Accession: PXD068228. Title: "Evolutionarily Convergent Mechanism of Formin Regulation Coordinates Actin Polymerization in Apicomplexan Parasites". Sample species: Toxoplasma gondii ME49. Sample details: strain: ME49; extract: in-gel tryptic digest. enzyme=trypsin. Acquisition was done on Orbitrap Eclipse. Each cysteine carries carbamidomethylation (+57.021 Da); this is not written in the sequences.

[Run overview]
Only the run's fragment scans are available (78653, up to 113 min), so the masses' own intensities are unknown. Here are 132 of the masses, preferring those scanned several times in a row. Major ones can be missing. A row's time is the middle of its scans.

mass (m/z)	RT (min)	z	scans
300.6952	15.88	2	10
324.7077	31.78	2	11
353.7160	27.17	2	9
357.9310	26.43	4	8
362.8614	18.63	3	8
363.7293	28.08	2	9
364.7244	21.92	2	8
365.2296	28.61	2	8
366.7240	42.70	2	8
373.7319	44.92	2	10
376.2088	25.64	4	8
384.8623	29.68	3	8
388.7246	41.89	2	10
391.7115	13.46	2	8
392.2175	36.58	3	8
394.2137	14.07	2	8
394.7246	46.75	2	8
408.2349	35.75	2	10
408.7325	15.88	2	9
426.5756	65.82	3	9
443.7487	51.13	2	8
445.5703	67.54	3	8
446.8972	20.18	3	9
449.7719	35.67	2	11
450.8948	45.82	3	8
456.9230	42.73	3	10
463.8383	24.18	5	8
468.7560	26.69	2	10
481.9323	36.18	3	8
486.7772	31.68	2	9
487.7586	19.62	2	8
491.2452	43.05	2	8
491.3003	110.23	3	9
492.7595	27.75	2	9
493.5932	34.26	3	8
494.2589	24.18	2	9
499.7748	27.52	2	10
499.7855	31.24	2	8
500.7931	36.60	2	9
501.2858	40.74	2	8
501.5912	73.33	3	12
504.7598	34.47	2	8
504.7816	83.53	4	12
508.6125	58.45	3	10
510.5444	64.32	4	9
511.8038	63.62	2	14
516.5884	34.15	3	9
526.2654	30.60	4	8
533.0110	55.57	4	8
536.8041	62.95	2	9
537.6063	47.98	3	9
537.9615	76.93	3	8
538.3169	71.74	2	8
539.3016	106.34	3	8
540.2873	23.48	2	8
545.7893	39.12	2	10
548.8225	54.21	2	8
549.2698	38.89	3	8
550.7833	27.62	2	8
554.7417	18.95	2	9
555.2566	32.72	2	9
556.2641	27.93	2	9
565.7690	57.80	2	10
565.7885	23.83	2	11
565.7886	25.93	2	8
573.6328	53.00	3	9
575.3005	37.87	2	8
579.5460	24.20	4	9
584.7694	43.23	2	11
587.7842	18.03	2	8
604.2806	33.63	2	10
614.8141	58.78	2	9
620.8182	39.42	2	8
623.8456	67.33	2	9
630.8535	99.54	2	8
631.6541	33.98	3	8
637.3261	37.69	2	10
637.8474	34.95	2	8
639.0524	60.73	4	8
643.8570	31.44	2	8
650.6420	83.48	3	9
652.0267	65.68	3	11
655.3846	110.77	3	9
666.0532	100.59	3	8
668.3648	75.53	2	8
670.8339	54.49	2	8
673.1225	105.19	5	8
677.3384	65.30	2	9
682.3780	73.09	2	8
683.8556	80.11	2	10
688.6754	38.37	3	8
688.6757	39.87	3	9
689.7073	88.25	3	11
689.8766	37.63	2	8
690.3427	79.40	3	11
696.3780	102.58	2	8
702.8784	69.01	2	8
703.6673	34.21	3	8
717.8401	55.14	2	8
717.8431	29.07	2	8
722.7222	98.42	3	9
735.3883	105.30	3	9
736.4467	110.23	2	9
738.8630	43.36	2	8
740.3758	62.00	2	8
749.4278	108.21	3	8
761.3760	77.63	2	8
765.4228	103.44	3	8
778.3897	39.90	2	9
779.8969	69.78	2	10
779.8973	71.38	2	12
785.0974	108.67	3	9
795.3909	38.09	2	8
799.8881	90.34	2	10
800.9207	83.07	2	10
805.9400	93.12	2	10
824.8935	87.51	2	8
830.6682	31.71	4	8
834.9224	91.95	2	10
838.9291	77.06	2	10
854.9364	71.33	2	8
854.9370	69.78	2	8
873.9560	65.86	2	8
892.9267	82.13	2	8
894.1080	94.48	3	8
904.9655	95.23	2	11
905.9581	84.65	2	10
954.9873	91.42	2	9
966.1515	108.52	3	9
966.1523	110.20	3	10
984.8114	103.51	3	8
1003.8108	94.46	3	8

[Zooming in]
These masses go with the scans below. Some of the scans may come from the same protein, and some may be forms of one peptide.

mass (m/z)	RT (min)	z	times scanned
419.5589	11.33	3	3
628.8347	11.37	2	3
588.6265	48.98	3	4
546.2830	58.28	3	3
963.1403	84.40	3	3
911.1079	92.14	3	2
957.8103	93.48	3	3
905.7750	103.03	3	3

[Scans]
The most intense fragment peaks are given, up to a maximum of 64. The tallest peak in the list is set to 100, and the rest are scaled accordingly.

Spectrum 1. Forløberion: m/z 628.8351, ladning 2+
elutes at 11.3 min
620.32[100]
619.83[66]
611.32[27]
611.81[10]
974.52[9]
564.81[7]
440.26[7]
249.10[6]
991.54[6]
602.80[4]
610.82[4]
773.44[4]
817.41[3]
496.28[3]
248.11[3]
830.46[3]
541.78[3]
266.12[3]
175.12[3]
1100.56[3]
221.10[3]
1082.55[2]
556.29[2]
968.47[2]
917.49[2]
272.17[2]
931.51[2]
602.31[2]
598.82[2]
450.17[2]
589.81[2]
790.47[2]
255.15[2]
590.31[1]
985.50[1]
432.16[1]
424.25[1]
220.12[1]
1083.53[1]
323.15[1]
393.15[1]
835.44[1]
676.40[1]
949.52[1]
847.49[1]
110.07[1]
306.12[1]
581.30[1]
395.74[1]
Putative IDs:
* QHGSGPPRPAPR [0.99]
Labelled peaks:
- 110.07: immonium H
- 175.12: y(1)
- 248.11: b(2)-H2O
- 249.10: b(2)-NH3
- 255.15: y(2)-NH3
- 266.12: b(2)
- 272.17: y(2)
- 306.12: b(3)-NH3
- 323.15: b(3)
- 393.15: b(4)-NH3
- 395.74: y(7)^2
- 424.25: y(8)^2
- 440.26: y(4)
- 450.17: b(5)-NH3
- 496.28: y(10)^2
- 541.78: b(11)^2
- 556.29: y(11)-NH3^2
- 564.81: y(11)^2
- 619.83: prec-H2O^2
- 620.32: prec-NH3^2
- 676.40: y(6)-NH3
- 773.44: y(7)-NH3
- 790.47: y(7)
- 817.41: b(8)
- 830.46: y(8)-NH3
- 847.49: y(8)
- 917.49: y(9)-NH3
- 968.47: b(10)-NH3
- 974.52: y(10)-NH3
- 985.50: b(10)
- 991.54: y(10)
- 1082.55: b(11)

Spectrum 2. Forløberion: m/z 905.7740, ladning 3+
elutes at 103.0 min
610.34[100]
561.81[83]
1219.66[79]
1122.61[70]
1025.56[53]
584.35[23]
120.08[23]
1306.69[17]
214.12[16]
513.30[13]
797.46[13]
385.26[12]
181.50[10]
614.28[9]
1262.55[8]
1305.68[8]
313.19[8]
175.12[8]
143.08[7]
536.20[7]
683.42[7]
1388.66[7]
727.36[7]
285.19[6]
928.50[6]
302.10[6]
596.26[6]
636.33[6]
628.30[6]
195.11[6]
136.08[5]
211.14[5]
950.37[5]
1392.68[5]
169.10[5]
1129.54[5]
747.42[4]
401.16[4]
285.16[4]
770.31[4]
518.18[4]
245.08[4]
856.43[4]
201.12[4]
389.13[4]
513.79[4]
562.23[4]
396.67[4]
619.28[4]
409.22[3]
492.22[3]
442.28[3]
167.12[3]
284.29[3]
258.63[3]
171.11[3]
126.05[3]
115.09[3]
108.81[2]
Putative IDs:
* AAAVADDIFGSEDFSPPPMNVAGAPLR [0.99]
Labelled peaks:
- 115.09: a(2)
- 120.08: immonium F
- 143.08: b(2)
- 167.12: int. PP-CO
- 169.10: int. AP
- 171.11: int. AV
- 175.12: y(1)
- 195.11: int. PP
- 211.14: int. PL
- 214.12: b(3)
- 245.08: int. ED
- 285.16: int. NVA
- 285.19: a(4)
- 302.10: int. ADD
- 313.19: b(4)
- 385.26: y(3)
- 389.13: int. GSED
- 401.16: int. VADD
- 561.81: y(11)^2
- 584.35: y(6)
- 596.26: b(7)-H2O
- 610.34: y(12)^2
- 614.28: b(7)
- 683.42: y(7)
- 727.36: b(8)
- 797.46: y(8)
- 928.50: y(9)
- 1025.56: y(10)
- 1122.61: y(11)
- 1219.66: y(12)
- 1262.55: b(13)
- 1306.69: y(13)

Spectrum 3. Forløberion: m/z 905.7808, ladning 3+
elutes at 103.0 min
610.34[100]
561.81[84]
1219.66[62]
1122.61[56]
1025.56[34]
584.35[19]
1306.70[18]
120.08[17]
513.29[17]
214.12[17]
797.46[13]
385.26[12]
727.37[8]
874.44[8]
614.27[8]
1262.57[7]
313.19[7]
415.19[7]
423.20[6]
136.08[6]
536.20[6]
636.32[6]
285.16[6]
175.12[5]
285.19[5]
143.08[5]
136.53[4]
Same precursor as scan 2 and at about the same time. The peaks in common include scan 2's y(6), y(8), y(10), y(11), y(11)^2, y(12), y(12)^2 and y(13).
Putative IDs:
* AAAVADDIFGSEDFSPPPMNVAGAPLR [0.90]
Labelled peaks:
- 120.08: immonium F
- 143.08: b(2)
- 175.12: y(1)
- 214.12: b(3)
- 285.16: int. NVA
- 285.19: a(4)
- 313.19: b(4)
- 385.26: y(3)
- 423.20: int. PPPM
- 561.81: y(11)^2
- 584.35: y(6)
- 610.34: y(12)^2
- 636.32: int. PPPMNV
- 727.37: b(8)
- 797.46: y(8)
- 874.44: b(9)
- 1025.56: y(10)
- 1122.61: y(11)
- 1219.66: y(12)
- 1306.70: y(13)

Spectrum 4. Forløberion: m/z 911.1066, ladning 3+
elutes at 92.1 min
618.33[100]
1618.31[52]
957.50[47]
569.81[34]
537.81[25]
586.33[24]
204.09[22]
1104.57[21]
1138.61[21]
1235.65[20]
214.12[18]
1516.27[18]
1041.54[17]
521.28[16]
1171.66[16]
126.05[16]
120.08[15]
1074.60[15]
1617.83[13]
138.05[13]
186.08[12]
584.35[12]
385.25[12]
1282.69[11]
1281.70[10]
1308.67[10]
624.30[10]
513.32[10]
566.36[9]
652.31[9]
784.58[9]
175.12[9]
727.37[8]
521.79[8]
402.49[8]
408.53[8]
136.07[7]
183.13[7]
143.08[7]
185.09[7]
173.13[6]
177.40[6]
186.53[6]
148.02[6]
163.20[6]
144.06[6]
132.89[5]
Compared with scan 3, the neutral mass is about 15.98 Da heavier. The peaks in common include scan 3's b(2), b(3), b(8), y(1), y(3) and y(6). Moved by the same mass, divided by the ion's charge: that scan's y(10) to 1041.54, y(11) to 1138.61, y(11)^2 to 569.81, y(12) to 1235.65, y(12)^2 to 618.33.
Putative IDs:
* AAAVADDIFGSEDFSPPPM[+15.9949]NVAGAPLR [0.90]
Labelled peaks:
- 120.08: immonium F
- 143.08: b(2)
- 175.12: y(1)
- 214.12: b(3)
- 385.25: y(3)
- 513.32: y(5)
- 521.28: y(10)^2
- 537.81: y(11)-CH4SO^2
- 569.81: y(11)^2
- 584.35: y(6)
- 586.33: y(12)-CH4SO^2
- 618.33: y(12)^2
- 652.31: int. PPPM[+15.9949]NV
- 727.37: b(8)
- 1041.54: y(10)
- 1138.61: y(11)
- 1171.66: y(12)-CH4SO
- 1235.65: y(12)

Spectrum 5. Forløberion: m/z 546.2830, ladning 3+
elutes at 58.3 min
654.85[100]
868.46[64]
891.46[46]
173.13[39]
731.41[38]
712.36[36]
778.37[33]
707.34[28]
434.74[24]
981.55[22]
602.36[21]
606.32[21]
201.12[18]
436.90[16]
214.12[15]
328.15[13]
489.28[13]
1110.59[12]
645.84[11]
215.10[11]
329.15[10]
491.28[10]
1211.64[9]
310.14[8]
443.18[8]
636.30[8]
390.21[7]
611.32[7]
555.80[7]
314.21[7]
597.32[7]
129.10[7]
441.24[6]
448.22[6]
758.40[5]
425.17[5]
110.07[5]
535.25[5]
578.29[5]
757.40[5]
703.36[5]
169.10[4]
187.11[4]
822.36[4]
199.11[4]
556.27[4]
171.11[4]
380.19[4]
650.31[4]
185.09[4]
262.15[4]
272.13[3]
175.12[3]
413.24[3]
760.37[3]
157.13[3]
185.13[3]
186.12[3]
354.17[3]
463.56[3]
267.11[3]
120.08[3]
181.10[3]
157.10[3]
Putative IDs:
* GGVDPTEIHEIVQSR [0.99]
Labelled peaks:
- 110.07: immonium H
- 129.10: int. GV-CO
- 157.10: int. GV
- 171.11: int. PT-CO
- 175.12: y(1)
- 181.10: int. PT-H2O
- 186.12: a(3)
- 187.11: int. VD-CO
- 199.11: int. PT
- 214.12: b(3)
- 215.10: int. VD
- 262.15: y(2)
- 267.11: int. HE
- 272.13: int. GVD
- 310.14: int. PTE-H2O
- 328.15: int. PTE
- 329.15: b(4)
- 380.19: int. EIH
- 390.21: y(3)
- 434.74: y(7)^2
- 441.24: int. PTEI
- 443.18: int. DPTE
- 489.28: y(4)
- 491.28: y(8)^2
- 555.80: y(9)^2
- 578.29: int. PTEIH
- 597.32: y(10)-H2O^2
- 602.36: y(5)
- 606.32: y(10)^2
- 645.84: y(11)-H2O^2
- 654.85: y(11)^2
- 703.36: y(12)-H2O^2
- 712.36: y(12)^2
- 731.41: y(6)
- 868.46: y(7)
- 981.55: y(8)
- 1110.59: y(9)
- 1211.64: y(10)
Looks chimeric with: SILAATSWDK, 2+, precursor 546.29. Ions: b(2) 201.12, b(3) 314.21, y(3) 448.22, y(4) 535.25, y(5) 636.30, y(6) 707.34, y(7) 778.37, y(8) 891.46

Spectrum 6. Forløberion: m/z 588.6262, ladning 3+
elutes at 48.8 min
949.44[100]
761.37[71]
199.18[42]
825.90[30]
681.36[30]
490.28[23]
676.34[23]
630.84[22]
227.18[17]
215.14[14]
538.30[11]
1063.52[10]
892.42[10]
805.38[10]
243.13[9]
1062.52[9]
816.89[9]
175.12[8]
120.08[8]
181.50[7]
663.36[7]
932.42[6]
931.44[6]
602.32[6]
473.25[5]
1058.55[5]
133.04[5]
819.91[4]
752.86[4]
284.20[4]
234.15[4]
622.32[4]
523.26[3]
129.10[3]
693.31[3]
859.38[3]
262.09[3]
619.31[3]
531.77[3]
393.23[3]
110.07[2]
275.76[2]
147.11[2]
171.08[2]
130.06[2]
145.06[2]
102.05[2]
Putative IDs:
* IECTGQGAGARPPFFR [0.99]
Labelled peaks:
- 102.05: immonium E
- 120.08: immonium F
- 133.04: immonium C(cam)
- 175.12: y(1)
- 215.14: a(2)
- 243.13: b(2)
- 262.09: int. CT
- 538.30: y(10)^2
- 602.32: y(11)^2
- 622.32: y(12)-NH3^2
- 630.84: y(12)^2
- 663.36: y(5)
- 681.36: y(13)^2
- 752.86: y(14)-NH3^2
- 761.37: y(14)^2
- 816.89: y(15)-H2O^2
- 825.90: y(15)^2
- 1058.55: y(10)-NH3

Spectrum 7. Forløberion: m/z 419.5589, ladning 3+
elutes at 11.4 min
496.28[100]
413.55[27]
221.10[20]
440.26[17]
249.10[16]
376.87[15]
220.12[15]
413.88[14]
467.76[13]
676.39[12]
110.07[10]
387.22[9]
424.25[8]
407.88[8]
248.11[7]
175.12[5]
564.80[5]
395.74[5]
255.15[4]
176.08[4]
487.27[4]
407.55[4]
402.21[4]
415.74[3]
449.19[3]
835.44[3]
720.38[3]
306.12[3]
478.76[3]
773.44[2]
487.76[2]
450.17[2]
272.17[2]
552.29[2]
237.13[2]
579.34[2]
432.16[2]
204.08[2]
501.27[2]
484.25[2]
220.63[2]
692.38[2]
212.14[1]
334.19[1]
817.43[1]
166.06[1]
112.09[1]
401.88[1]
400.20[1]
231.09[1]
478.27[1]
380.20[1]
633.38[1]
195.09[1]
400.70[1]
Same neutral mass as scan 1, at another charge and at about the same time. Recurring here: that scan's y(1), y(2), y(4), y(7)^2, y(8)^2, y(10)^2 and y(11)^2.
Putative IDs:
* QHGSGPPRPAPR [0.99]
Labelled peaks:
- 110.07: immonium H
- 112.09: immonium R-NH3
- 175.12: y(1)
- 195.09: int. HG
- 220.63: y(4)^2
- 248.11: b(2)-H2O
- 249.10: b(2)-NH3
- 255.15: y(2)-NH3
- 272.17: y(2)
- 306.12: b(3)-NH3
- 376.87: y(11)^3
- 387.22: y(7)-NH3^2
- 395.74: y(7)^2
- 400.20: b(8)-H2O^2
- 400.70: b(8)-NH3^2
- 413.55: prec-H2O^3
- 413.88: prec-NH3^3
- 415.74: y(8)-NH3^2
- 424.25: y(8)^2
- 440.26: y(4)
- 449.19: b(5)-H2O
- 450.17: b(5)-NH3
- 467.76: y(9)^2
- 484.25: b(10)-H2O^2
- 487.27: y(10)-H2O^2
- 487.76: y(10)-NH3^2
- 496.28: y(10)^2
- 564.80: y(11)^2
- 579.34: y(5)-NH3
- 676.39: y(6)-NH3
- 773.44: y(7)-NH3

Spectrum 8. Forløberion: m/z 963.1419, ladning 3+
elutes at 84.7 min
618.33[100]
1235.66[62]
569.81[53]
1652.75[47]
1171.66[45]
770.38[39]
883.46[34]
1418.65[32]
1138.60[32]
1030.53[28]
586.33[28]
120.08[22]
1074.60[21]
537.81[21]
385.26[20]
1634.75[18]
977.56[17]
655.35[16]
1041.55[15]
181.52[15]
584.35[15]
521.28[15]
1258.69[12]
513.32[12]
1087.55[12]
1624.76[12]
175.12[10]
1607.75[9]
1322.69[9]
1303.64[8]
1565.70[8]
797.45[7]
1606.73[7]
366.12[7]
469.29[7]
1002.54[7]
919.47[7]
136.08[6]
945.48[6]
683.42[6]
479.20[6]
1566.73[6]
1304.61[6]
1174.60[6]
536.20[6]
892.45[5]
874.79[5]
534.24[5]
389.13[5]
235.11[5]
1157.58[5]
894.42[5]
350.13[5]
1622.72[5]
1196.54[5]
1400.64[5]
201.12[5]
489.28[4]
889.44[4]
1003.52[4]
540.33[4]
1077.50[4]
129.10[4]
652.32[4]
Relative to scan 4, the neutral mass is about 156.11 Da heavier. Recurring here: that scan's y(5), y(6), y(10), y(10)^2, y(11), y(11)^2, y(12) and y(12)^2. Moved by the same mass: that scan's b(8) to 883.46 (b(9) here).
Putative IDs:
* RAAAVADDIFGSEDFSPPPM[+15.9949]NVAGAPLR [0.99]
Labelled peaks:
- 120.08: immonium F
- 175.12: y(1)
- 235.11: int. FS
- 385.26: y(3)
- 389.13: int. GSED
- 469.29: b(5)
- 489.28: y(10)-CH4SO^2
- 513.32: y(5)
- 521.28: y(10)^2
- 537.81: y(11)-CH4SO^2
- 540.33: b(6)
- 569.81: y(11)^2
- 584.35: y(6)
- 586.33: y(12)-CH4SO^2
- 618.33: y(12)^2
- 652.32: b(13)^2
- 655.35: b(7)
- 683.42: y(7)
- 770.38: b(8)
- 797.45: y(8)
- 883.46: b(9)
- 977.56: y(10)-CH4SO
- 1002.54: a(10)
- 1030.53: b(10)
- 1041.55: y(10)
- 1074.60: y(11)-CH4SO
- 1087.55: b(11)
- 1138.60: y(11)
- 1171.66: y(12)-CH4SO
- 1174.60: b(12)
- 1235.66: y(12)
- 1258.69: y(13)-CH4SO
- 1303.64: b(13)
- 1322.69: y(13)
- 1400.64: b(14)-H2O
- 1418.65: b(14)
- 1624.76: a(16)
- 1634.75: b(16)-H2O
- 1652.75: b(16)

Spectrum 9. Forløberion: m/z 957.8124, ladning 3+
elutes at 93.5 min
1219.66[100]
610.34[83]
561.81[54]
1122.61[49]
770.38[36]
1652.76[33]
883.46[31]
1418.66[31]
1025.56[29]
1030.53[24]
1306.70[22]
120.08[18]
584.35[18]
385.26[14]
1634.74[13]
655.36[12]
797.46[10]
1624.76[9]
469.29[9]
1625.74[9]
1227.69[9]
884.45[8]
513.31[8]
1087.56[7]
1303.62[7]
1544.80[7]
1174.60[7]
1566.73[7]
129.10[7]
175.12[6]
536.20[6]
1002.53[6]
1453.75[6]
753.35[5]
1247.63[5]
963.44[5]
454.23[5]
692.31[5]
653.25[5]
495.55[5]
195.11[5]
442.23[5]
Against scan 8, the neutral mass is about 15.99 Da lighter. Shared peaks include scan 8's b(12), b(13), b(14), b(16), y(1), y(3), y(6) and y(8). Moved by the same mass, divided by the ion's charge: scan 8's y(10) to 1025.56, y(11) to 1122.61, y(11)^2 to 561.81, y(12) to 1219.66, y(12)^2 to 610.34.
Putative IDs:
* RAAAVADDIFGSEDFSPPPMNVAGAPLR [0.99]
Labelled peaks:
- 120.08: immonium F
- 175.12: y(1)
- 195.11: int. PP
- 385.26: y(3)
- 442.23: b(9)^2
- 469.29: b(5)
- 561.81: y(11)^2
- 584.35: y(6)
- 610.34: y(12)^2
- 655.36: b(7)
- 753.35: b(8)-NH3
- 770.38: b(8)
- 797.46: y(8)
- 883.46: b(9)
- 1025.56: y(10)
- 1030.53: b(10)
- 1087.56: b(11)
- 1122.61: y(11)
- 1174.60: b(12)
- 1219.66: y(12)
- 1303.62: b(13)
- 1306.70: y(13)
- 1418.66: b(14)
- 1453.75: y(14)
- 1624.76: a(16)
- 1634.74: b(16)-H2O
- 1652.76: b(16)

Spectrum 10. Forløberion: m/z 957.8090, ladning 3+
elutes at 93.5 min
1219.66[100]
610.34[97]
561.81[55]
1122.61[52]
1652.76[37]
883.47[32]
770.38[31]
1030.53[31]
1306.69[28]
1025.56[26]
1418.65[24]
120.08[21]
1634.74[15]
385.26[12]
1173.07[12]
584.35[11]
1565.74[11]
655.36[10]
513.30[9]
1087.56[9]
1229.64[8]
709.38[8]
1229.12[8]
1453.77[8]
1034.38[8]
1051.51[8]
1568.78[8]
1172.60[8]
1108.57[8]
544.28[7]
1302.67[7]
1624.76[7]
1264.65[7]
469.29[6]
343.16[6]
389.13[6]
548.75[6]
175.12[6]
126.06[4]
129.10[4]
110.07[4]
Same precursor as scan 9 and at about the same time. Shared peaks include that scan's y(6), y(10), y(11), y(11)^2, y(12), y(12)^2, y(13) and y(14).
Putative IDs:
* RAAAVADDIFGSEDFSPPPMNVAGAPLR [0.99]
Labelled peaks:
- 120.08: immonium F
- 175.12: y(1)
- 385.26: y(3)
- 389.13: int. GSED
- 469.29: b(5)
- 544.28: b(11)^2
- 561.81: y(11)^2
- 584.35: y(6)
- 610.34: y(12)^2
- 655.36: b(7)
- 770.38: b(8)
- 883.47: b(9)
- 1025.56: y(10)
- 1030.53: b(10)
- 1087.56: b(11)
- 1122.61: y(11)
- 1219.66: y(12)
- 1306.69: y(13)
- 1418.65: b(14)
- 1453.77: y(14)
- 1565.74: b(15)
- 1568.78: y(15)
- 1624.76: a(16)
- 1634.74: b(16)-H2O
- 1652.76: b(16)

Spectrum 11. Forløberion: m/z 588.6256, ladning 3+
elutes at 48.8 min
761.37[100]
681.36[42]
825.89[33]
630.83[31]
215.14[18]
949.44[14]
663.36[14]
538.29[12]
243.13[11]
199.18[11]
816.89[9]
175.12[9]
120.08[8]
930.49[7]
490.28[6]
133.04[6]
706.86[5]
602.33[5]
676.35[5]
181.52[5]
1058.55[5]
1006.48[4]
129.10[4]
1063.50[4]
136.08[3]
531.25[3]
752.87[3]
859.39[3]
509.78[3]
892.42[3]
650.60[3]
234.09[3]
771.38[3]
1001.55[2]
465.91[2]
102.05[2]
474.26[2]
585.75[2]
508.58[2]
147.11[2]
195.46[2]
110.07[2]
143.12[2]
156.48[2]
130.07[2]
The same precursor as scan 6 and at about the same time. The peaks in common include scan 6's y(1), y(5), y(10)^2, y(11)^2, y(12)^2, y(13)^2, y(14)^2 and y(15)^2.
Putative IDs:
* IECTGQGAGARPPFFR [0.99]
Labelled peaks:
- 102.05: immonium E
- 120.08: immonium F
- 133.04: immonium C(cam)
- 175.12: y(1)
- 215.14: a(2)
- 243.13: b(2)
- 474.26: y(8)^2
- 509.78: y(9)^2
- 538.29: y(10)^2
- 602.33: y(11)^2
- 630.83: y(12)^2
- 663.36: y(5)
- 681.36: y(13)^2
- 752.87: y(14)-NH3^2
- 761.37: y(14)^2
- 816.89: y(15)-H2O^2
- 825.89: y(15)^2
- 930.49: y(8)-NH3
- 1058.55: y(10)-NH3

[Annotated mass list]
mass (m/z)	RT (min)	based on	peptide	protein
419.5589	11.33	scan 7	QHGSGPPRPAPR	RON5
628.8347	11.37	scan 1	QHGSGPPRPAPR	RON5
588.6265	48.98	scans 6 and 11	IECTGQGAGARPPFFR	RON5
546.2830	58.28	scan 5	GGVDPTEIHEIVQSR	RON5
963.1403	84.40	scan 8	RAAAVADDIFGSEDFSPPPM[+15.9949]NVAGAPLR	RON5
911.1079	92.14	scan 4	AAAVADDIFGSEDFSPPPM[+15.9949]NVAGAPLR	RON5
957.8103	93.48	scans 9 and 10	RAAAVADDIFGSEDFSPPPMNVAGAPLR	RON5
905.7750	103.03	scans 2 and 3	AAAVADDIFGSEDFSPPPMNVAGAPLR	RON5

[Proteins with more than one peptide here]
- Scans 1, 2, 3, 4, 5, 6, 7, 8, 9, 10 and 11: 5 peptides of Rhoptry neck protein RON5 (RON5, S8ERS3). These scans cover residues 88-127 and 143-173 of its 1702 residues.